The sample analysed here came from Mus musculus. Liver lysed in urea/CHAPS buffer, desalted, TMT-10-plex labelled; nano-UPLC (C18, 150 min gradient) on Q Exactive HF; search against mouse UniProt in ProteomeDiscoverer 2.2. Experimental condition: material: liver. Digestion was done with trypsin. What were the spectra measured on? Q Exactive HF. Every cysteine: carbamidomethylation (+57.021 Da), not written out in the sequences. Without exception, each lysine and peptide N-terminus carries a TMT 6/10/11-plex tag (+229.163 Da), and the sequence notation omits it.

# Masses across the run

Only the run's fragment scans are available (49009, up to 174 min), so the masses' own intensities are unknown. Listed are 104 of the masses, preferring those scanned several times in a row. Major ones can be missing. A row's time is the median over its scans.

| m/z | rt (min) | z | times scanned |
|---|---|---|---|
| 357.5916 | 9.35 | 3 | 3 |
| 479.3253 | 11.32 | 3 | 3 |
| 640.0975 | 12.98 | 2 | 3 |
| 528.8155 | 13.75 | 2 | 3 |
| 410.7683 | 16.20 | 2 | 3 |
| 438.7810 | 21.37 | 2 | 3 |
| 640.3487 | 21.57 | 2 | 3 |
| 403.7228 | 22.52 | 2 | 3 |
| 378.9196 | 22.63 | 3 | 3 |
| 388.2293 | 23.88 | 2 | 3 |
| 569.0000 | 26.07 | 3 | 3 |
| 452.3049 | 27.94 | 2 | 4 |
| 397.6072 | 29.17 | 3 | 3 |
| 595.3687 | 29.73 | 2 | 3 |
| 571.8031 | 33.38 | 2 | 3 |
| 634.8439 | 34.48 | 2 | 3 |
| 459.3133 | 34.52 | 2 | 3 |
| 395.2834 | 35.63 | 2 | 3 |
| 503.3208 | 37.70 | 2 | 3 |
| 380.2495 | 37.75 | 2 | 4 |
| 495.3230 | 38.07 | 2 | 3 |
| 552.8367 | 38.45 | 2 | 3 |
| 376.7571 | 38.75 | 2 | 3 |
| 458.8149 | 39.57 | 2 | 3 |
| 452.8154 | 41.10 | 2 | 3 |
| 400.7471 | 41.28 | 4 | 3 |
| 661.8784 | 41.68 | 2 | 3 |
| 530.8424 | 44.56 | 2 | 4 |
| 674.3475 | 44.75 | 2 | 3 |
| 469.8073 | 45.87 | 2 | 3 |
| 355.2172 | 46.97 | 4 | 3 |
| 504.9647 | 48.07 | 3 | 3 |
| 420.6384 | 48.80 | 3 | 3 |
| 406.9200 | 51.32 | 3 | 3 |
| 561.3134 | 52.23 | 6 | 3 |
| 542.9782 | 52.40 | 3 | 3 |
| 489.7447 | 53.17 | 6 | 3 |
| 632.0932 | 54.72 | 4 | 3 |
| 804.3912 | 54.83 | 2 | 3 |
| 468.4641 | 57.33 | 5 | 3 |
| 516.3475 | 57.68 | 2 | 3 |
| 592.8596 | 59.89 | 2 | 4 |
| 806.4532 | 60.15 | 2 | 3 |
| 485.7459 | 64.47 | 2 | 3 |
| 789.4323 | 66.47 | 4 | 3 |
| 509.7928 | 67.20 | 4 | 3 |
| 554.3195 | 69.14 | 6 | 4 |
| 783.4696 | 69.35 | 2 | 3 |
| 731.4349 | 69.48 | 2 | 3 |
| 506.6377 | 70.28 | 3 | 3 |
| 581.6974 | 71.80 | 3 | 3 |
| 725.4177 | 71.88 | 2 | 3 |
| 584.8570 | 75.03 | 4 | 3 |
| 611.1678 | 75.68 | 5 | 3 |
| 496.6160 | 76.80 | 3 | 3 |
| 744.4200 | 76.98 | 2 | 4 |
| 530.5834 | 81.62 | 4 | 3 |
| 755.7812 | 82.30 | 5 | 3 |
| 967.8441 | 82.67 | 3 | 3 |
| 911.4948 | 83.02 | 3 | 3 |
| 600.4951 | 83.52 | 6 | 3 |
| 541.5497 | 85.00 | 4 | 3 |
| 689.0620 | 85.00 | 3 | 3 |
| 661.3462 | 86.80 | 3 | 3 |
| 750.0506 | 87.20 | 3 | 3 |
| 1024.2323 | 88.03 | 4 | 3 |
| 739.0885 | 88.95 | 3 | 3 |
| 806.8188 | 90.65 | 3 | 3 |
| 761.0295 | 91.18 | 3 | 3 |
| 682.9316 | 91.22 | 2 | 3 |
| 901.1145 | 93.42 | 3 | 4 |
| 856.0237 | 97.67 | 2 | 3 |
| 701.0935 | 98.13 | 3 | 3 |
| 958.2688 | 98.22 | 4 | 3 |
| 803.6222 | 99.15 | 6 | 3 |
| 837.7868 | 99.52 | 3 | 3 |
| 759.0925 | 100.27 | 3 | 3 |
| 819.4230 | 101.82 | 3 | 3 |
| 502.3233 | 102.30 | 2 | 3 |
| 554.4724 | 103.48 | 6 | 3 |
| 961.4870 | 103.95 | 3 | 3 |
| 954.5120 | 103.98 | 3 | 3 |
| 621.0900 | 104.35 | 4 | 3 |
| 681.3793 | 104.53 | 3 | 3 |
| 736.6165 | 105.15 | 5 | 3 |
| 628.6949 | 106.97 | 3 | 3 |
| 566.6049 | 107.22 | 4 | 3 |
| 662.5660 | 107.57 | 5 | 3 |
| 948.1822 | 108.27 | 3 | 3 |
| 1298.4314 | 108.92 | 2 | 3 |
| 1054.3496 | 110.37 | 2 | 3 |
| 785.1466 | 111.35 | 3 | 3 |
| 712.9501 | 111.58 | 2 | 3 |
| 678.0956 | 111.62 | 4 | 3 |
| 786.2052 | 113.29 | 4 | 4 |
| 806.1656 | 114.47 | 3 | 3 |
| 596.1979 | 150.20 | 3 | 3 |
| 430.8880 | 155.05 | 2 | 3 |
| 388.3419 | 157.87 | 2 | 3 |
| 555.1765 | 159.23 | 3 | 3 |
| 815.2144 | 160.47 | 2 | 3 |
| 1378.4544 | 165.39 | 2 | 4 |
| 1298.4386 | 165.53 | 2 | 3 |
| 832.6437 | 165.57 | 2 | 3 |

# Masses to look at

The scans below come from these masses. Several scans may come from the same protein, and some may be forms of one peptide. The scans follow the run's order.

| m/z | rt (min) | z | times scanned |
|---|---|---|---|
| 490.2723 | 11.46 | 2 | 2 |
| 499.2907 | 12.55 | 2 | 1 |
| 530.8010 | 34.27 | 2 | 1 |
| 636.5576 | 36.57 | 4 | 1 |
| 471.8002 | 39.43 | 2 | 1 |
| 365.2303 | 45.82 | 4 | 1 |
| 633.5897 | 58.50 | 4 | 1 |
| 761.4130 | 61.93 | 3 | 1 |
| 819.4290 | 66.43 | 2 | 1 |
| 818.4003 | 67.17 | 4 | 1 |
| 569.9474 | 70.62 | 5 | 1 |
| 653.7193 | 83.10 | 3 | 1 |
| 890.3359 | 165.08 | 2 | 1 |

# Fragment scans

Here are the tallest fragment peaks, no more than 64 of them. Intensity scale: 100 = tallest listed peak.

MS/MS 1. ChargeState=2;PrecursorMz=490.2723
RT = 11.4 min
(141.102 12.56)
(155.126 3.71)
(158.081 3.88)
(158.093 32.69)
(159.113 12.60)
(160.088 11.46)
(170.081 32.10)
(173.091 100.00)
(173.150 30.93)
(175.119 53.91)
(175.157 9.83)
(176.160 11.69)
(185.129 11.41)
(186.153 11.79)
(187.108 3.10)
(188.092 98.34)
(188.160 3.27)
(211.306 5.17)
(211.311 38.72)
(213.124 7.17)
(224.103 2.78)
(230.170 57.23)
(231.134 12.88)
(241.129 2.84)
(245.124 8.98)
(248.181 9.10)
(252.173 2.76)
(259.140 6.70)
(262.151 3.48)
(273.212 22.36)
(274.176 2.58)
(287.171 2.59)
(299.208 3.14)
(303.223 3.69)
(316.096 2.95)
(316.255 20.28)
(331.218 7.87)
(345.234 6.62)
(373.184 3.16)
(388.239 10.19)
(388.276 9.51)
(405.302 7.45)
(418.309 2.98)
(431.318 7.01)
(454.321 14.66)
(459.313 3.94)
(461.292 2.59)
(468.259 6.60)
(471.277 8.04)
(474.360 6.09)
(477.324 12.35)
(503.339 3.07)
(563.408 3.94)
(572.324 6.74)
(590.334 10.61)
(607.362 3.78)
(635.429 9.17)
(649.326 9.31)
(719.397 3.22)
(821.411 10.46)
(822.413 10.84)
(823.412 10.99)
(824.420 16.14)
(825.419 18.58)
ID: TGTTQSR
Match confidence: probable, 95%
Source protein: PDZ and LIM domain protein 5 (Pdlim5, Q8CI51)
Peak annotations:
(141.102 12.56) (?)
(155.126 3.71) (?)
(158.081 3.88) (?)
(158.093 32.69) (y1-NH3)
(159.113 12.60) (?)
(160.088 11.46) (?)
(170.081 32.10) (?)
(173.091 100.00) (?)
(173.150 30.93) (?)
(175.119 53.91) (y1)
(175.157 9.83) (?)
(176.160 11.69) (?)
(185.129 11.41) (?)
(186.153 11.79) (?)
(187.108 3.10) (?)
(188.092 98.34) (?)
(188.160 3.27) (?)
(211.306 5.17) (?)
(211.311 38.72) (?)
(213.124 7.17) (?)
(224.103 2.78) (?)
(230.170 57.23) (cleaved tag)
(231.134 12.88) (?)
(241.129 2.84) (?)
(245.124 8.98) (y2-NH3)
(248.181 9.10) (?)
(252.173 2.76) (?)
(259.140 6.70) (?)
(262.151 3.48) (y2)
(273.212 22.36) (?)
(274.176 2.58) (?)
(287.171 2.59) (?)
(299.208 3.14) (?)
(303.223 3.69) (a1)
(316.096 2.95) (?)
(316.255 20.28) (?)
(331.218 7.87) (b1)
(345.234 6.62) (?)
(373.184 3.16) (y3-NH3)
(388.239 10.19) (b2)
(388.276 9.51) (?)
(405.302 7.45) (?)
(418.309 2.98) (?)
(431.318 7.01) (?)
(454.321 14.66) (?)
(459.313 3.94) (?)
(461.292 2.59) (a3)
(468.259 6.60) (?)
(471.277 8.04) (b3-H2O)
(474.360 6.09) (?)
(477.324 12.35) (?)
(503.339 3.07) (?)
(563.408 3.94) (?)
(572.324 6.74) (b4-H2O)
(590.334 10.61) (b4)
(607.362 3.78) (?)
(635.429 9.17) (?)
(649.326 9.31) (y6)
(719.397 3.22) (?)
(821.411 10.46) (?)
(822.413 10.84) (?)
(823.412 10.99) (?)
(824.420 16.14) (?)
(825.419 18.58) (?)

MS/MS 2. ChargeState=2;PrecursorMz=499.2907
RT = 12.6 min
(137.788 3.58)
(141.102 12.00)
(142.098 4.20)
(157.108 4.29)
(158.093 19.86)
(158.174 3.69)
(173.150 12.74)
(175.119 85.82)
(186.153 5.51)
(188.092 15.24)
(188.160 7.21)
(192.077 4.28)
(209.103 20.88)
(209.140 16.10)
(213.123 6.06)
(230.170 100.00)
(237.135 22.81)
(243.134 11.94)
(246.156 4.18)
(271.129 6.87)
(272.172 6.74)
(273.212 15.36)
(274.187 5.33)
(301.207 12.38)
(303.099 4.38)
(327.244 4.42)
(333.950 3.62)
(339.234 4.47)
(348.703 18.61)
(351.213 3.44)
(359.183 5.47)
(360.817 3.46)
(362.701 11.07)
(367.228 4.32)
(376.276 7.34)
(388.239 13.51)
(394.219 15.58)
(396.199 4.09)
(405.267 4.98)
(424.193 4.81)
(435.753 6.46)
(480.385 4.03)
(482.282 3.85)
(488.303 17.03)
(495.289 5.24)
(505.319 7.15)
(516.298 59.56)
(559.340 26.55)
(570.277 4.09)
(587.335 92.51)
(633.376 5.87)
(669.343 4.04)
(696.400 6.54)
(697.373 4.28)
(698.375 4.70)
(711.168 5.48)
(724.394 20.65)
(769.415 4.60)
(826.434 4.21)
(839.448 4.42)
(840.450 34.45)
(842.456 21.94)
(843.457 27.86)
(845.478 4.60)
ID: ASQAHVR
Match confidence: secure, 98%
Source protein: PDZ and LIM domain protein 5 (Pdlim5, Q8CI51)
Peak annotations:
(137.788 3.58) (?)
(141.102 12.00) (?)
(142.098 4.20) (?)
(157.108 4.29) (y1-H2O)
(158.093 19.86) (y1-NH3)
(158.174 3.69) (?)
(173.150 12.74) (?)
(175.119 85.82) (y1)
(186.153 5.51) (?)
(188.092 15.24) (?)
(188.160 7.21) (?)
(192.077 4.28) (?)
(209.103 20.88) (internal-AH)
(209.140 16.10) (internal-HV-CO)
(213.123 6.06) (?)
(230.170 100.00) (cleaved tag)
(237.135 22.81) (internal-HV)
(243.134 11.94) (?)
(246.156 4.18) (?)
(271.129 6.87) (?)
(272.172 6.74) (?)
(273.212 15.36) (a1)
(274.187 5.33) (y2)
(301.207 12.38) (b1)
(303.099 4.38) (?)
(327.244 4.42) (?)
(333.950 3.62) (?)
(339.234 4.47) (?)
(348.703 18.61) (?)
(351.213 3.44) (?)
(359.183 5.47) (?)
(360.817 3.46) (?)
(362.701 11.07) (b5^2)
(367.228 4.32) (?)
(376.276 7.34) (?)
(388.239 13.51) (b2)
(394.219 15.58) (y3-NH3)
(396.199 4.09) (?)
(405.267 4.98) (?)
(424.193 4.81) (internal-SQAH)
(435.753 6.46) (?)
(480.385 4.03) (?)
(482.282 3.85) (y4)
(488.303 17.03) (a3)
(495.289 5.24) (?)
(505.319 7.15) (?)
(516.298 59.56) (b3)
(559.340 26.55) (a4)
(570.277 4.09) (?)
(587.335 92.51) (b4)
(633.376 5.87) (?)
(669.343 4.04) (?)
(696.400 6.54) (a5)
(697.373 4.28) (y6)
(698.375 4.70) (?)
(711.168 5.48) (?)
(724.394 20.65) (b5)
(769.415 4.60) (?)
(826.434 4.21) (?)
(839.448 4.42) (?)
(840.450 34.45) (?)
(842.456 21.94) (?)
(843.457 27.86) (?)
(845.478 4.60) (?)

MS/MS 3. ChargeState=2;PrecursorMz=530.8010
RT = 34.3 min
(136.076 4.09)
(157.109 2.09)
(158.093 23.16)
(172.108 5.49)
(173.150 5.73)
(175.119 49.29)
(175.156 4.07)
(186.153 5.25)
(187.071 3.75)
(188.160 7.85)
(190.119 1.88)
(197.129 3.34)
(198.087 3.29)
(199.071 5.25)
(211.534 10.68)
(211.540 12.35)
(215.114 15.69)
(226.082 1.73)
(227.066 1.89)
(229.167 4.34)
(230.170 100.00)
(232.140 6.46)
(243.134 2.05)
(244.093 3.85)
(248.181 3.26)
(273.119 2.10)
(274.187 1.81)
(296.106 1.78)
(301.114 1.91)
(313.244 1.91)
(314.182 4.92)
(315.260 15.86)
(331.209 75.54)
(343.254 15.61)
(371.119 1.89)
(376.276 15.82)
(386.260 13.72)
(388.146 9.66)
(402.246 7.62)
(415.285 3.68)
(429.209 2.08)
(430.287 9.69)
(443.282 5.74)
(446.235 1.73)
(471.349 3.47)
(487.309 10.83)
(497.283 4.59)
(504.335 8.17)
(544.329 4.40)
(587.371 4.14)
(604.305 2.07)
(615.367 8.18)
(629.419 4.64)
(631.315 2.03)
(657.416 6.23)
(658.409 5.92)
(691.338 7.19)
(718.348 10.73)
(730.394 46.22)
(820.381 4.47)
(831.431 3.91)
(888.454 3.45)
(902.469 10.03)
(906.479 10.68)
ID: LSGQDVGR
Match confidence: secure, 99%
Source protein: 2-oxoadipate dehydrogenase complex component E1 (Dhtkd1, A2ATU0)
Peak annotations:
(136.076 4.09) (?)
(157.109 2.09) (y1-H2O)
(158.093 23.16) (y1-NH3)
(172.108 5.49) (?)
(173.150 5.73) (?)
(175.119 49.29) (y1)
(175.156 4.07) (?)
(186.153 5.25) (?)
(187.071 3.75) (?)
(188.160 7.85) (?)
(190.119 1.88) (?)
(197.129 3.34) (?)
(198.087 3.29) (?)
(199.071 5.25) (?)
(211.534 10.68) (?)
(211.540 12.35) (?)
(215.114 15.69) (y2-NH3)
(226.082 1.73) (?)
(227.066 1.89) (?)
(229.167 4.34) (?)
(230.170 100.00) (cleaved tag)
(232.140 6.46) (y2)
(243.134 2.05) (?)
(244.093 3.85) (internal-QD)
(248.181 3.26) (?)
(273.119 2.10) (internal-SGQ)
(274.187 1.81) (?)
(296.106 1.78) (?)
(301.114 1.91) (internal-GQD)
(313.244 1.91) (?)
(314.182 4.92) (y3-NH3)
(315.260 15.86) (a1)
(331.209 75.54) (y3)
(343.254 15.61) (b1)
(371.119 1.89) (?)
(376.276 15.82) (?)
(386.260 13.72) (?)
(388.146 9.66) (internal-SGQD)
(402.246 7.62) (?)
(415.285 3.68) (?)
(429.209 2.08) (y4-NH3)
(430.287 9.69) (b2)
(443.282 5.74) (?)
(446.235 1.73) (y4)
(471.349 3.47) (?)
(487.309 10.83) (b3)
(497.283 4.59) (?)
(504.335 8.17) (?)
(544.329 4.40) (?)
(587.371 4.14) (a4)
(604.305 2.07) (?)
(615.367 8.18) (b4)
(629.419 4.64) (?)
(631.315 2.03) (y6)
(657.416 6.23) (?)
(658.409 5.92) (?)
(691.338 7.19) (?)
(718.348 10.73) (y7)
(730.394 46.22) (b5)
(820.381 4.47) (?)
(831.431 3.91) (?)
(888.454 3.45) (?)
(902.469 10.03) (?)
(906.479 10.68) (?)

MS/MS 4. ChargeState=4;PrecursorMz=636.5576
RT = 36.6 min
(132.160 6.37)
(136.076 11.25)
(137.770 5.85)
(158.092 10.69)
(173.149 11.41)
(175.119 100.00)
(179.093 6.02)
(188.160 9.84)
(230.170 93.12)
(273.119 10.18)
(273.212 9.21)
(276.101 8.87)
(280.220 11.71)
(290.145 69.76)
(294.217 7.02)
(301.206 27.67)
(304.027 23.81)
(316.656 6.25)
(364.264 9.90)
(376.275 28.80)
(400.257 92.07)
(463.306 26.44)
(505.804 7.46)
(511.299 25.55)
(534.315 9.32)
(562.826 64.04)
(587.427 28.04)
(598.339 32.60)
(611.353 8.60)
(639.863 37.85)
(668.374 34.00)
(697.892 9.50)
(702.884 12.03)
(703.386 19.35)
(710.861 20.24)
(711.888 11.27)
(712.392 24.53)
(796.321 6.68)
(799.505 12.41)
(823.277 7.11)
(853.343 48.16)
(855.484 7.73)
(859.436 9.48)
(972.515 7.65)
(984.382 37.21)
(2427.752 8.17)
ID: KPDGPGGGPGGSHMGGNYGDDR
Match confidence: secure, 99%
Source protein: RNA-binding protein FUS (Fus, P56959)
Peak annotations:
(132.160 6.37) (?)
(136.076 11.25) (imm Y)
(137.770 5.85) (?)
(158.092 10.69) (y1-NH3)
(173.149 11.41) (?)
(175.119 100.00) (y1)
(179.093 6.02) (?)
(188.160 9.84) (?)
(230.170 93.12) (cleaved tag)
(273.119 10.18) (y2-NH3)
(273.212 9.21) (?)
(276.101 8.87) (?)
(280.220 11.71) (?)
(290.145 69.76) (y2)
(294.217 7.02) (b1^2)
(301.206 27.67) (?)
(304.027 23.81) (?)
(316.656 6.25) (?)
(364.264 9.90) (?)
(376.275 28.80) (?)
(400.257 92.07) (b3^2)
(463.306 26.44) (?)
(505.804 7.46) (b6^2)
(511.299 25.55) (?)
(534.315 9.32) (b7^2)
(562.826 64.04) (b8^2)
(587.427 28.04) (b1)
(598.339 32.60) (?)
(611.353 8.60) (b9^2)
(639.863 37.85) (b10^2)
(668.374 34.00) (b11^2)
(697.892 9.50) (?)
(702.884 12.03) (b12-H2O^2)
(703.386 19.35) (b12-H2O^2 iso1)
(710.861 20.24) (?)
(711.888 11.27) (b12^2)
(712.392 24.53) (?)
(796.321 6.68) (y7)
(799.505 12.41) (b3)
(823.277 7.11) (?)
(853.343 48.16) (y8)
(855.484 7.73) (?)
(859.436 9.48) (?)
(972.515 7.65) (?)
(984.382 37.21) (y9)
(2427.752 8.17) (?)

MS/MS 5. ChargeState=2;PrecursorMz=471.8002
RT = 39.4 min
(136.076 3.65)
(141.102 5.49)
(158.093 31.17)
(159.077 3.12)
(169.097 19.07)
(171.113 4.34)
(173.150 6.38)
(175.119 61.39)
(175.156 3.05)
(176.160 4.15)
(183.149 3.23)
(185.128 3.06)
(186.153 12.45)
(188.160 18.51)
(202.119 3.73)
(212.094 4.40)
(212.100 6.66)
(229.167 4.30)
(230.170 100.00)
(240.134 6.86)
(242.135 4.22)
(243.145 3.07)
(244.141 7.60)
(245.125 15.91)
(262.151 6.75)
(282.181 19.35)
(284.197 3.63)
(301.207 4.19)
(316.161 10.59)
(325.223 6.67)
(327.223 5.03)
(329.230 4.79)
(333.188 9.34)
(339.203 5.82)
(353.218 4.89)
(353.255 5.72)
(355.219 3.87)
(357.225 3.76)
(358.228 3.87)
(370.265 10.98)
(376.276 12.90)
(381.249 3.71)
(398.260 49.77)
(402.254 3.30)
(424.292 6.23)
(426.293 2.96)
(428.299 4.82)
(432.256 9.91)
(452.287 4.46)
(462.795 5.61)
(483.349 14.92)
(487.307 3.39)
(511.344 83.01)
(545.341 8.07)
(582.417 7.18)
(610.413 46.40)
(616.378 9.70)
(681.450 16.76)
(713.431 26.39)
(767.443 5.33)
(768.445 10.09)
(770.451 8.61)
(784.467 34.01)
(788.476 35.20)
ID: PALVASR
Match confidence: probable, 85%
Peak annotations:
(136.076 3.65) (?)
(141.102 5.49) (?)
(158.093 31.17) (y1-NH3)
(159.077 3.12) (internal-AS)
(169.097 19.07) (?)
(171.113 4.34) (internal-VA)
(173.150 6.38) (?)
(175.119 61.39) (y1)
(175.156 3.05) (?)
(176.160 4.15) (?)
(183.149 3.23) (?)
(185.128 3.06) (internal-AL)
(186.153 12.45) (?)
(188.160 18.51) (?)
(202.119 3.73) (?)
(212.094 4.40) (?)
(212.100 6.66) (?)
(229.167 4.30) (?)
(230.170 100.00) (cleaved tag)
(240.134 6.86) (?)
(242.135 4.22) (?)
(243.145 3.07) (?)
(244.141 7.60) (y2-H2O)
(245.125 15.91) (y2-NH3)
(262.151 6.75) (y2)
(282.181 19.35) (?)
(284.197 3.63) (internal-ALV)
(301.207 4.19) (?)
(316.161 10.59) (y3-NH3)
(325.223 6.67) (?)
(327.223 5.03) (b1)
(329.230 4.79) (?)
(333.188 9.34) (y3)
(339.203 5.82) (?)
(353.218 4.89) (?)
(353.255 5.72) (?)
(355.219 3.87) (?)
(357.225 3.76) (?)
(358.228 3.87) (?)
(370.265 10.98) (a2)
(376.276 12.90) (?)
(381.249 3.71) (?)
(398.260 49.77) (b2)
(402.254 3.30) (?)
(424.292 6.23) (?)
(426.293 2.96) (?)
(428.299 4.82) (?)
(432.256 9.91) (y4)
(452.287 4.46) (?)
(462.795 5.61) (p-H2O^2)
(483.349 14.92) (a3)
(487.307 3.39) (?)
(511.344 83.01) (b3)
(545.341 8.07) (y5)
(582.417 7.18) (a4)
(610.413 46.40) (b4)
(616.378 9.70) (y6)
(681.450 16.76) (b5)
(713.431 26.39) (?)
(767.443 5.33) (?)
(768.445 10.09) (?)
(770.451 8.61) (?)
(784.467 34.01) (?)
(788.476 35.20) (?)

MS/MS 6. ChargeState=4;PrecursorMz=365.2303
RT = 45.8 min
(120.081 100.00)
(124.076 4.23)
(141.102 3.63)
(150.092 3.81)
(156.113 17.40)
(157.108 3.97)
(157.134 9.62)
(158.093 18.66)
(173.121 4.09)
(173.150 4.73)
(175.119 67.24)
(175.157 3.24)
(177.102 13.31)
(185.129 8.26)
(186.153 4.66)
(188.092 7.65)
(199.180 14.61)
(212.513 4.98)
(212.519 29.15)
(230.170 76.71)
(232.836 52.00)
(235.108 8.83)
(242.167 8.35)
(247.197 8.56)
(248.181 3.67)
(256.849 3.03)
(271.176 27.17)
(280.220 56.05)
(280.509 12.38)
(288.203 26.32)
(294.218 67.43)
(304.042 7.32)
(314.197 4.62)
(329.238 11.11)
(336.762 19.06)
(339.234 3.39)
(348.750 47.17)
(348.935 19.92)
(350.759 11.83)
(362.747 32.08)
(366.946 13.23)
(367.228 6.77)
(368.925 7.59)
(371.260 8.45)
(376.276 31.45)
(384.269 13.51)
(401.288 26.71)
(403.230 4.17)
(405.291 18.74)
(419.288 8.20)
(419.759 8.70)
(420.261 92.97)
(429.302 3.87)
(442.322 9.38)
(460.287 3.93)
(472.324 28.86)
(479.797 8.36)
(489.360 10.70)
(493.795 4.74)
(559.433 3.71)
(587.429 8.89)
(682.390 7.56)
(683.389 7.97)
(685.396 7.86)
ID: KHDFAIIR
Match confidence: secure, 99%
Source protein: 2-oxoadipate dehydrogenase complex component E1 (Dhtkd1, A2ATU0)
Peak annotations:
(120.081 100.00) (imm F)
(124.076 4.23) (?)
(141.102 3.63) (?)
(150.092 3.81) (?)
(156.113 17.40) (?)
(157.108 3.97) (y1-H2O)
(157.134 9.62) (internal-AI-CO)
(158.093 18.66) (y1-NH3)
(173.121 4.09) (?)
(173.150 4.73) (?)
(175.119 67.24) (y1)
(175.157 3.24) (?)
(177.102 13.31) (?)
(185.129 8.26) (internal-AI)
(186.153 4.66) (?)
(188.092 7.65) (?)
(199.180 14.61) (?)
(212.513 4.98) (?)
(212.519 29.15) (?)
(230.170 76.71) (cleaved tag)
(232.836 52.00) (?)
(235.108 8.83) (?)
(242.167 8.35) (b2^3)
(247.197 8.56) (?)
(248.181 3.67) (?)
(256.849 3.03) (?)
(271.176 27.17) (y2-NH3)
(280.220 56.05) (?)
(280.509 12.38) (b3^3)
(288.203 26.32) (y2)
(294.218 67.43) (b1^2)
(304.042 7.32) (?)
(314.197 4.62) (?)
(329.238 11.11) (?)
(336.762 19.06) (?)
(339.234 3.39) (?)
(348.750 47.17) (?)
(348.935 19.92) (?)
(350.759 11.83) (?)
(362.747 32.08) (b2^2)
(366.946 13.23) (?)
(367.228 6.77) (?)
(368.925 7.59) (?)
(371.260 8.45) (?)
(376.276 31.45) (?)
(384.269 13.51) (?)
(401.288 26.71) (y3)
(403.230 4.17) (?)
(405.291 18.74) (?)
(419.288 8.20) (?)
(419.759 8.70) (?)
(420.261 92.97) (b3^2)
(429.302 3.87) (?)
(442.322 9.38) (?)
(460.287 3.93) (?)
(472.324 28.86) (y4)
(479.797 8.36) (?)
(489.360 10.70) (?)
(493.795 4.74) (b4^2)
(559.433 3.71) (a1)
(587.429 8.89) (b1)
(682.390 7.56) (?)
(683.389 7.97) (?)
(685.396 7.86) (?)

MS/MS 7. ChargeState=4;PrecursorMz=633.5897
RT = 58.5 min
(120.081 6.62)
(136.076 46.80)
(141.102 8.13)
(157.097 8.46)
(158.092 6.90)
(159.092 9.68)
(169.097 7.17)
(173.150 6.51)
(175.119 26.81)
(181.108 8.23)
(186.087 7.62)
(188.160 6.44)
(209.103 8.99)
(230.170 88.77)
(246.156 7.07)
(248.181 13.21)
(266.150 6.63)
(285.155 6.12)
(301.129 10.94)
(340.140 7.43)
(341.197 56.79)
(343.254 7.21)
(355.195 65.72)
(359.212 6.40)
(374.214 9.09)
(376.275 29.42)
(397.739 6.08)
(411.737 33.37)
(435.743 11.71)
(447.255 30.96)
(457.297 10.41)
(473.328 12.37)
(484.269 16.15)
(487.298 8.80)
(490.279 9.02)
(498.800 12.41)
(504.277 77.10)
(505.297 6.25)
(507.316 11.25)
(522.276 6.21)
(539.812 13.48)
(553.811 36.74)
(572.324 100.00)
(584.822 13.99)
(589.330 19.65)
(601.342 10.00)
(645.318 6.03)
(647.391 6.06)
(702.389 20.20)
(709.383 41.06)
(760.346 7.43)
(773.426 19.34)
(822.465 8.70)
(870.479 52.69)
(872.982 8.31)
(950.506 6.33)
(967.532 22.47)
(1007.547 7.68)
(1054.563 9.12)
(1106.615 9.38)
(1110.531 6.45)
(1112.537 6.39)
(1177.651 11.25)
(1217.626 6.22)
ID: LNDHLANVAHYSPPATNLQAR
Match confidence: secure, 99%
Source protein: 2-oxoadipate dehydrogenase complex component E1 (Dhtkd1, A2ATU0)
Peak annotations:
(120.081 6.62) (?)
(136.076 46.80) (imm Y)
(141.102 8.13) (internal-PA-CO)
(157.097 8.46) (?)
(158.092 6.90) (y1-NH3)
(159.092 9.68) (?)
(169.097 7.17) (internal-PA)
(173.150 6.51) (?)
(175.119 26.81) (y1)
(181.108 8.23) (internal-AH-CO)
(186.087 7.62) (internal-AN)
(188.160 6.44) (?)
(209.103 8.99) (internal-AH)
(230.170 88.77) (cleaved tag)
(246.156 7.07) (y2)
(248.181 13.21) (?)
(266.150 6.63) (internal-PPA)
(285.155 6.12) (internal-ANV)
(301.129 10.94) (internal-HY)
(340.140 7.43) (?)
(341.197 56.79) (?)
(343.254 7.21) (b1)
(355.195 65.72) (b4^2)
(359.212 6.40) (?)
(374.214 9.09) (y3)
(376.275 29.42) (?)
(397.739 6.08) (?)
(411.737 33.37) (b5^2)
(435.743 11.71) (y8^2)
(447.255 30.96) (b6^2)
(457.297 10.41) (b2)
(473.328 12.37) (?)
(484.269 16.15) (y9^2)
(487.298 8.80) (y4)
(490.279 9.02) (?)
(498.800 12.41) (?)
(504.277 77.10) (b7^2)
(505.297 6.25) (?)
(507.316 11.25) (?)
(522.276 6.21) (b12^3)
(539.812 13.48) (?)
(553.811 36.74) (b8^2)
(572.324 100.00) (b3)
(584.822 13.99) (?)
(589.330 19.65) (b9^2)
(601.342 10.00) (y5)
(645.318 6.03) (?)
(647.391 6.06) (?)
(702.389 20.20) (y6)
(709.383 41.06) (b4)
(760.346 7.43) (?)
(773.426 19.34) (y7)
(822.465 8.70) (b5)
(870.479 52.69) (y8)
(872.982 8.31) (?)
(950.506 6.33) (y9-NH3)
(967.532 22.47) (y9)
(1007.547 7.68) (b7)
(1054.563 9.12) (y10)
(1106.615 9.38) (b8)
(1110.531 6.45) (?)
(1112.537 6.39) (?)
(1177.651 11.25) (b9)
(1217.626 6.22) (y11)

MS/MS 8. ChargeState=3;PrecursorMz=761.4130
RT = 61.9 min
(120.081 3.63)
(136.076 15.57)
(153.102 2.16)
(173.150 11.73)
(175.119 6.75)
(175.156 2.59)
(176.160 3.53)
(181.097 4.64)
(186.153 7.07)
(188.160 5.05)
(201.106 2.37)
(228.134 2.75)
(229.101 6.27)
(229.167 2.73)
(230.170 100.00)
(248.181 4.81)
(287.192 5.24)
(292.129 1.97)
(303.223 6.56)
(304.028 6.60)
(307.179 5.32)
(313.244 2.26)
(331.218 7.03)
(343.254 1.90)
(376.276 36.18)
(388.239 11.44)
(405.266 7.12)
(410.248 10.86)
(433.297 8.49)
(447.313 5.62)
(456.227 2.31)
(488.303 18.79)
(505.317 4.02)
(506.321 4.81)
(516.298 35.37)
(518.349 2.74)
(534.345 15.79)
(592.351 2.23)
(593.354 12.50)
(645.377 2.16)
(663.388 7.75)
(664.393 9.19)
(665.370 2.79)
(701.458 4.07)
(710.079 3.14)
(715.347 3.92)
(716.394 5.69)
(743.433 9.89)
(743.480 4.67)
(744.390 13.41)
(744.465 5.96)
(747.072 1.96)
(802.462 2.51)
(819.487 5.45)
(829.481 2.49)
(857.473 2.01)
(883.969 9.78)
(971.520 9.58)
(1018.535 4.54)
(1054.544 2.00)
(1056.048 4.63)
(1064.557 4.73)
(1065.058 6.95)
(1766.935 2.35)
ID: TGQPMINLYTDRETGK
Match confidence: secure, 99%
Source protein: RNA-binding protein FUS (Fus, P56959)
Peak annotations:
(120.081 3.63) (?)
(136.076 15.57) (imm Y)
(153.102 2.16) (?)
(173.150 11.73) (?)
(175.119 6.75) (?)
(175.156 2.59) (?)
(176.160 3.53) (?)
(181.097 4.64) (?)
(186.153 7.07) (?)
(188.160 5.05) (?)
(201.106 2.37) (internal-PM-CO)
(228.134 2.75) (internal-IN)
(229.101 6.27) (internal-PM)
(229.167 2.73) (?)
(230.170 100.00) (cleaved tag)
(248.181 4.81) (?)
(287.192 5.24) (?)
(292.129 1.97) (?)
(303.223 6.56) (a1)
(304.028 6.60) (?)
(307.179 5.32) (?)
(313.244 2.26) (?)
(331.218 7.03) (b1)
(343.254 1.90) (?)
(376.276 36.18) (y1)
(388.239 11.44) (b2)
(405.266 7.12) (?)
(410.248 10.86) (y5^2)
(433.297 8.49) (y2)
(447.313 5.62) (?)
(456.227 2.31) (internal-PMIN)
(488.303 18.79) (a3)
(505.317 4.02) (?)
(506.321 4.81) (?)
(516.298 35.37) (b3)
(518.349 2.74) (?)
(534.345 15.79) (y3)
(592.351 2.23) (?)
(593.354 12.50) (?)
(645.377 2.16) (y4-H2O)
(663.388 7.75) (y4)
(664.393 9.19) (?)
(665.370 2.79) (?)
(701.458 4.07) (?)
(710.079 3.14) (?)
(715.347 3.92) (?)
(716.394 5.69) (a5)
(743.433 9.89) (?)
(743.480 4.67) (?)
(744.390 13.41) (b5)
(744.465 5.96) (?)
(747.072 1.96) (?)
(802.462 2.51) (y5-NH3)
(819.487 5.45) (y5)
(829.481 2.49) (a6)
(857.473 2.01) (b6)
(883.969 9.78) (y13^2)
(971.520 9.58) (b7)
(1018.535 4.54) (y7-NH3)
(1054.544 2.00) (?)
(1056.048 4.63) (?)
(1064.557 4.73) (?)
(1065.058 6.95) (?)
(1766.935 2.35) (y13)

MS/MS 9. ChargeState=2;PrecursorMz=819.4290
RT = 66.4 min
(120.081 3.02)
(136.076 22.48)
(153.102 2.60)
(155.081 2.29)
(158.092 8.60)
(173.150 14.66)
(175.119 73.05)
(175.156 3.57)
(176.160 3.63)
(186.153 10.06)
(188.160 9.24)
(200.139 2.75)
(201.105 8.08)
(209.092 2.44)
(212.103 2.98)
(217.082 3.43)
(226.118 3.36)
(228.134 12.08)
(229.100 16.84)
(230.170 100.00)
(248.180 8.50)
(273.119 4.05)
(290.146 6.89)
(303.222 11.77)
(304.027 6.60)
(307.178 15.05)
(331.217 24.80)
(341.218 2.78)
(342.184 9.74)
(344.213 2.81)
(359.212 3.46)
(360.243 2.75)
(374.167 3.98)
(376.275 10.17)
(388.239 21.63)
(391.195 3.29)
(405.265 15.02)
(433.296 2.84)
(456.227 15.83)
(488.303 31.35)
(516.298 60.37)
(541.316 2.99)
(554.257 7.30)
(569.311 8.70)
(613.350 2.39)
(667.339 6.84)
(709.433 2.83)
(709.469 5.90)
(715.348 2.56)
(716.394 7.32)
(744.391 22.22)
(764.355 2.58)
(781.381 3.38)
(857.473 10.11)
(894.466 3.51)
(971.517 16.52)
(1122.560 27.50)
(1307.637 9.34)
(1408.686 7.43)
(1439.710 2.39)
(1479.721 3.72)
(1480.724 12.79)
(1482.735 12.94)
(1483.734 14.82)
Compared with scan 8, this peptide measures about 644.37 Da lighter. Shared peaks include that scan's b1, b2, b3, b5, b6 and b7. Shifted by that mass: that scan's y5 to 175.119 (y1 here), y13 to 1122.560 (y9 here).
ID: TGQPMINLYTDR
Match confidence: secure, 99%
Source protein: RNA-binding protein FUS (Fus, P56959)
Peak annotations:
(120.081 3.02) (?)
(136.076 22.48) (imm Y)
(153.102 2.60) (?)
(155.081 2.29) (?)
(158.092 8.60) (y1-NH3)
(173.150 14.66) (?)
(175.119 73.05) (y1)
(175.156 3.57) (?)
(176.160 3.63) (?)
(186.153 10.06) (?)
(188.160 9.24) (?)
(200.139 2.75) (internal-IN-CO)
(201.105 8.08) (internal-PM-CO)
(209.092 2.44) (?)
(212.103 2.98) (?)
(217.082 3.43) (internal-TD)
(226.118 3.36) (internal-QP)
(228.134 12.08) (internal-IN)
(229.100 16.84) (internal-PM)
(230.170 100.00) (cleaved tag)
(248.180 8.50) (?)
(273.119 4.05) (y2-NH3)
(290.146 6.89) (y2)
(303.222 11.77) (a1)
(304.027 6.60) (?)
(307.178 15.05) (?)
(331.217 24.80) (b1)
(341.218 2.78) (internal-INL)
(342.184 9.74) (internal-PMI)
(344.213 2.81) (?)
(359.212 3.46) (?)
(360.243 2.75) (a2)
(374.167 3.98) (y3-NH3)
(376.275 10.17) (?)
(388.239 21.63) (b2)
(391.195 3.29) (y3)
(405.265 15.02) (?)
(433.296 2.84) (?)
(456.227 15.83) (internal-PMIN)
(488.303 31.35) (a3)
(516.298 60.37) (b3)
(541.316 2.99) (?)
(554.257 7.30) (y4)
(569.311 8.70) (internal-PMINL)
(613.350 2.39) (b4)
(667.339 6.84) (y5)
(709.433 2.83) (?)
(709.469 5.90) (?)
(715.348 2.56) (?)
(716.394 7.32) (a5)
(744.391 22.22) (b5)
(764.355 2.58) (y6-NH3)
(781.381 3.38) (y6)
(857.473 10.11) (b6)
(894.466 3.51) (y7)
(971.517 16.52) (b7)
(1122.560 27.50) (y9)
(1307.637 9.34) (y11)
(1408.686 7.43) (?)
(1439.710 2.39) (?)
(1479.721 3.72) (?)
(1480.724 12.79) (?)
(1482.735 12.94) (?)
(1483.734 14.82) (?)

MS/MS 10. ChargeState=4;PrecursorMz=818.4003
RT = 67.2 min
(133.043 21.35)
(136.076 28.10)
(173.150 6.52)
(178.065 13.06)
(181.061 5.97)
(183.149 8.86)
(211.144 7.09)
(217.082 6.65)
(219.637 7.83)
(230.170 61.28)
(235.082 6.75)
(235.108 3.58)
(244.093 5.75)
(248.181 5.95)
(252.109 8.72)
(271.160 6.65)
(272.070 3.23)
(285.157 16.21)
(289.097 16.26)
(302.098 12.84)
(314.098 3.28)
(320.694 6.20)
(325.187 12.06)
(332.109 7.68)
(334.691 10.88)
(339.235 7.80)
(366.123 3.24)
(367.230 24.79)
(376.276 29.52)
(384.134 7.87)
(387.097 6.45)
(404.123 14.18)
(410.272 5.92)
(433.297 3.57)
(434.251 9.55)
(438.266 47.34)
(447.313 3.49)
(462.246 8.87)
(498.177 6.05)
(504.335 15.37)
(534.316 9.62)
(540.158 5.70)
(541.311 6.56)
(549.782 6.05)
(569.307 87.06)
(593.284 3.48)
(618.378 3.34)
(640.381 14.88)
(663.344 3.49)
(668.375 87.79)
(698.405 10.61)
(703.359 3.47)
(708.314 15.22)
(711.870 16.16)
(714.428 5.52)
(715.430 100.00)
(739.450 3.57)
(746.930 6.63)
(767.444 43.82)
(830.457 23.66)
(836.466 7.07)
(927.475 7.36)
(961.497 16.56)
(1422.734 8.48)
ID: HAMVVCQDTDDAYIPLNHMDPNQK
Match confidence: secure, 99%
Source protein: 2-oxoadipate dehydrogenase complex component E1 (Dhtkd1, A2ATU0)
Peak annotations:
(133.043 21.35) (imm C(cam))
(136.076 28.10) (imm Y)
(173.150 6.52) (?)
(178.065 13.06) (?)
(181.061 5.97) (?)
(183.149 8.86) (internal-IP-CO)
(211.144 7.09) (internal-IP)
(217.082 6.65) (internal-DT)
(219.637 7.83) (b2^2)
(230.170 61.28) (cleaved tag)
(235.082 6.75) (?)
(235.108 3.58) (internal-AY)
(244.093 5.75) (internal-QD)
(248.181 5.95) (?)
(252.109 8.72) (internal-NH)
(271.160 6.65) (?)
(272.070 3.23) (?)
(285.157 16.21) (b3^2)
(289.097 16.26) (internal-CQ)
(302.098 12.84) (internal-DDA)
(314.098 3.28) (internal-DTD-H2O)
(320.694 6.20) (?)
(325.187 12.06) (internal-PLN)
(332.109 7.68) (internal-DTD)
(334.691 10.88) (b4^2)
(339.235 7.80) (a1)
(366.123 3.24) (?)
(367.230 24.79) (b1)
(376.276 29.52) (y1)
(384.134 7.87) (internal-HMD)
(387.097 6.45) (?)
(404.123 14.18) (internal-CQD)
(410.272 5.92) (a2)
(433.297 3.57) (?)
(434.251 9.55) (?)
(438.266 47.34) (b2)
(447.313 3.49) (?)
(462.246 8.87) (internal-PLNH)
(498.177 6.05) (internal-NHMD)
(504.335 15.37) (y2)
(534.316 9.62) (?)
(540.158 5.70) (?)
(541.311 6.56) (a3)
(549.782 6.05) (y7^2)
(569.307 87.06) (b3)
(593.284 3.48) (internal-PLNHM)
(618.378 3.34) (y3)
(640.381 14.88) (a4)
(663.344 3.49) (y9^2)
(668.375 87.79) (b4)
(698.405 10.61) (y4-NH3)
(703.359 3.47) (y10-NH3^2)
(708.314 15.22) (internal-PLNHMD)
(711.870 16.16) (y10^2)
(714.428 5.52) (?)
(715.430 100.00) (y4)
(739.450 3.57) (a5)
(746.930 6.63) (?)
(767.444 43.82) (b5)
(830.457 23.66) (y5)
(836.466 7.07) (?)
(927.475 7.36) (b6)
(961.497 16.56) (y6)
(1422.734 8.48) (y10)

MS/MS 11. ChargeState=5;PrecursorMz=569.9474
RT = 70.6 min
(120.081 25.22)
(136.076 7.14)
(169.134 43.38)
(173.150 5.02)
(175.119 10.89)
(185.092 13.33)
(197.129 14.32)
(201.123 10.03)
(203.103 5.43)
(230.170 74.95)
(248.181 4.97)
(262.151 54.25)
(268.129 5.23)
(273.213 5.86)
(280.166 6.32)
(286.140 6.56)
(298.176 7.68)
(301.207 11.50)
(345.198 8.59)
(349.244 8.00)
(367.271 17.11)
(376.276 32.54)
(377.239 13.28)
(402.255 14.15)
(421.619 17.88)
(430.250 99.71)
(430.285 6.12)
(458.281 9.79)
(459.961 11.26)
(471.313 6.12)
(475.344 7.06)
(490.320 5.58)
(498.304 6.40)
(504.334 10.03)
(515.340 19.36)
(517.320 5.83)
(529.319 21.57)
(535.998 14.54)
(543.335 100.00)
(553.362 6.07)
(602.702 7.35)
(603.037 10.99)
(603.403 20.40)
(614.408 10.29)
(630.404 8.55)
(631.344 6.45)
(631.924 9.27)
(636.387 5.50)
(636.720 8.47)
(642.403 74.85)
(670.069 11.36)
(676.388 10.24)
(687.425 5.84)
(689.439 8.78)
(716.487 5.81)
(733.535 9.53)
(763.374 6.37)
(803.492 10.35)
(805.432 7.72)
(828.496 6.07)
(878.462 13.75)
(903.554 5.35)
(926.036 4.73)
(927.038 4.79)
ID: AEIVPVTTTVLDDKGDKK
Match confidence: secure, 99%
Source protein: 3-ketoacyl-CoA thiolase A, peroxisomal (Acaa1a, Q921H8)
Peak annotations:
(120.081 25.22) (?)
(136.076 7.14) (?)
(169.134 43.38) (internal-VP-CO)
(173.150 5.02) (?)
(175.119 10.89) (?)
(185.092 13.33) (internal-TT-H2O)
(197.129 14.32) (internal-VP)
(201.123 10.03) (internal-VT)
(203.103 5.43) (internal-TT)
(230.170 74.95) (cleaved tag)
(248.181 4.97) (?)
(262.151 54.25) (?)
(268.129 5.23) (?)
(273.213 5.86) (a1)
(280.166 6.32) (internal-PVT-H2O)
(286.140 6.56) (?)
(298.176 7.68) (internal-PVT)
(301.207 11.50) (b1)
(345.198 8.59) (?)
(349.244 8.00) (?)
(367.271 17.11) (y2^2)
(376.276 32.54) (y1)
(377.239 13.28) (?)
(402.255 14.15) (a2)
(421.619 17.88) (y5^3)
(430.250 99.71) (b2)
(430.285 6.12) (?)
(458.281 9.79) (?)
(459.961 11.26) (y6^3)
(471.313 6.12) (?)
(475.344 7.06) (?)
(490.320 5.58) (?)
(498.304 6.40) (y7^3)
(504.334 10.03) (?)
(515.340 19.36) (a3)
(517.320 5.83) (?)
(529.319 21.57) (?)
(535.998 14.54) (y8^3)
(543.335 100.00) (b3)
(553.362 6.07) (?)
(602.702 7.35) (y10^3)
(603.037 10.99) (y10^3 iso1)
(603.403 20.40) (?)
(614.408 10.29) (a4)
(630.404 8.55) (?)
(631.344 6.45) (?)
(631.924 9.27) (y5^2)
(636.387 5.50) (y11^3)
(636.720 8.47) (y11^3 iso1)
(642.403 74.85) (b4)
(670.069 11.36) (y12^3)
(676.388 10.24) (?)
(687.425 5.84) (?)
(689.439 8.78) (y6^2)
(716.487 5.81) (?)
(733.535 9.53) (y2)
(763.374 6.37) (?)
(803.492 10.35) (y8^2)
(805.432 7.72) (?)
(828.496 6.07) (?)
(878.462 13.75) (?)
(903.554 5.35) (y10^2)
(926.036 4.73) (?)
(927.038 4.79) (?)

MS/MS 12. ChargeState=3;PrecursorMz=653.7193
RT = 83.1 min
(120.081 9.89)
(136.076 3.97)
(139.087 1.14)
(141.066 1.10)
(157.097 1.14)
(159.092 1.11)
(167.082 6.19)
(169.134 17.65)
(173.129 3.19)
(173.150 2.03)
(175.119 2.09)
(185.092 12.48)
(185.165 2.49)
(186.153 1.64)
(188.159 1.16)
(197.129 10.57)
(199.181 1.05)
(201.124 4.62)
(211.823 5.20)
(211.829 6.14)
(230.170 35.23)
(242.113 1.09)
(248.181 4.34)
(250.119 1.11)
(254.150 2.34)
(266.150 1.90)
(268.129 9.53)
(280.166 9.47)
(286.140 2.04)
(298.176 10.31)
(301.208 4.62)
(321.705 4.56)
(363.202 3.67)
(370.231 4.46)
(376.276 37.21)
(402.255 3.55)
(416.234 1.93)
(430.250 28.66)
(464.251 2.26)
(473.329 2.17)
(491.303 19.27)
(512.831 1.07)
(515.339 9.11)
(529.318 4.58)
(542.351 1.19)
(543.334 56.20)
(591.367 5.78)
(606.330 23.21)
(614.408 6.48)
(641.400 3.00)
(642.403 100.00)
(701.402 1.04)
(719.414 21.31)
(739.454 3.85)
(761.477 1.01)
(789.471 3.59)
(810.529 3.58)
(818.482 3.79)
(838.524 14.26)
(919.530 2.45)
Compared with scan 11, the neutral mass is about 886.56 Da lighter. Shared peaks include that scan's b1, b2, b3, b4 and y1.
ID: AEIVPVTTTVLDDK
Match confidence: secure, 99%
Source protein: 3-ketoacyl-CoA thiolase A, peroxisomal (Acaa1a, Q921H8)
Peak annotations:
(120.081 9.89) (?)
(136.076 3.97) (?)
(139.087 1.14) (?)
(141.066 1.10) (?)
(157.097 1.14) (?)
(159.092 1.11) (?)
(167.082 6.19) (?)
(169.134 17.65) (internal-VP-CO)
(173.129 3.19) (internal-VT-CO)
(173.150 2.03) (?)
(175.119 2.09) (?)
(185.092 12.48) (?)
(185.165 2.49) (?)
(186.153 1.64) (?)
(188.159 1.16) (?)
(197.129 10.57) (internal-VP)
(199.181 1.05) (?)
(201.124 4.62) (internal-VT)
(211.823 5.20) (?)
(211.829 6.14) (?)
(230.170 35.23) (cleaved tag)
(242.113 1.09) (?)
(248.181 4.34) (?)
(250.119 1.11) (?)
(254.150 2.34) (?)
(266.150 1.90) (?)
(268.129 9.53) (?)
(280.166 9.47) (internal-PVT-H2O)
(286.140 2.04) (?)
(298.176 10.31) (internal-PVT)
(301.208 4.62) (b1)
(321.705 4.56) (?)
(363.202 3.67) (?)
(370.231 4.46) (?)
(376.276 37.21) (y1)
(402.255 3.55) (a2)
(416.234 1.93) (?)
(430.250 28.66) (b2)
(464.251 2.26) (?)
(473.329 2.17) (?)
(491.303 19.27) (y2)
(512.831 1.07) (?)
(515.339 9.11) (a3)
(529.318 4.58) (?)
(542.351 1.19) (?)
(543.334 56.20) (b3)
(591.367 5.78) (?)
(606.330 23.21) (y3)
(614.408 6.48) (a4)
(641.400 3.00) (?)
(642.403 100.00) (b4)
(701.402 1.04) (y4-H2O)
(719.414 21.31) (y4)
(739.454 3.85) (b5)
(761.477 1.01) (?)
(789.471 3.59) (?)
(810.529 3.58) (a6)
(818.482 3.79) (y5)
(838.524 14.26) (b6)
(919.530 2.45) (y6)

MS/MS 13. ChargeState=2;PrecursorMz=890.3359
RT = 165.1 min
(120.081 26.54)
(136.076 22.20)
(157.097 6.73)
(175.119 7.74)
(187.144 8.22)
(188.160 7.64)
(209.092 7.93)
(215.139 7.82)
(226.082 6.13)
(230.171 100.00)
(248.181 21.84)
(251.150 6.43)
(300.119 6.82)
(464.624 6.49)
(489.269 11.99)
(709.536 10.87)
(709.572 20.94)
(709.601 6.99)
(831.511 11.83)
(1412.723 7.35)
ID: no confident match

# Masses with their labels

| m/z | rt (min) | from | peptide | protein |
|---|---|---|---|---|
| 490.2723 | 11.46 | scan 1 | TGTTQSR | Pdlim5 |
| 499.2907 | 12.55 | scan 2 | ASQAHVR | Pdlim5 |
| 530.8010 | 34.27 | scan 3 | LSGQDVGR | Dhtkd1 |
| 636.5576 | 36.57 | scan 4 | KPDGPGGGPGGSHMGGNYGDDR | Fus |
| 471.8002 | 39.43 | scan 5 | PALVASR | - |
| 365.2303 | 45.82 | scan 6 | KHDFAIIR | Dhtkd1 |
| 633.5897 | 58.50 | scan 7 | LNDHLANVAHYSPPATNLQAR | Dhtkd1 |
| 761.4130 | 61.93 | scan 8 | TGQPMINLYTDRETGK | Fus |
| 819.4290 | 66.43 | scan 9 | TGQPMINLYTDR | Fus |
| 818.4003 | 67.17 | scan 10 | HAMVVCQDTDDAYIPLNHMDPNQK | Dhtkd1 |
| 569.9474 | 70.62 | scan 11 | AEIVPVTTTVLDDKGDKK | Acaa1a |
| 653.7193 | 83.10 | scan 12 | AEIVPVTTTVLDDK | Acaa1a |
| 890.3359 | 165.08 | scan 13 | unknown | - |

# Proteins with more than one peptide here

- Scans 1 and 2: 2 peptides of PDZ and LIM domain protein 5 (Pdlim5, Q8CI51). These scans cover residues 39-45 and 275-281 of its 591 residues.
- Scans 3, 6, 7 and 10: 4 peptides of 2-oxoadipate dehydrogenase complex component E1 (Dhtkd1, A2ATU0). These scans cover residues 489-509, 592-599, 606-629 and 828-835 of its 921 residues.
- Scans 4, 8 and 9: 3 peptides of RNA-binding protein FUS (Fus, P56959). These scans cover residues 310-325 and 444-465 of its 518 residues.
- Scans 11 and 12: 2 peptides of 3-ketoacyl-CoA thiolase A, peroxisomal (Acaa1a, Q921H8). These scans cover residues 221-238 of its 424 residues.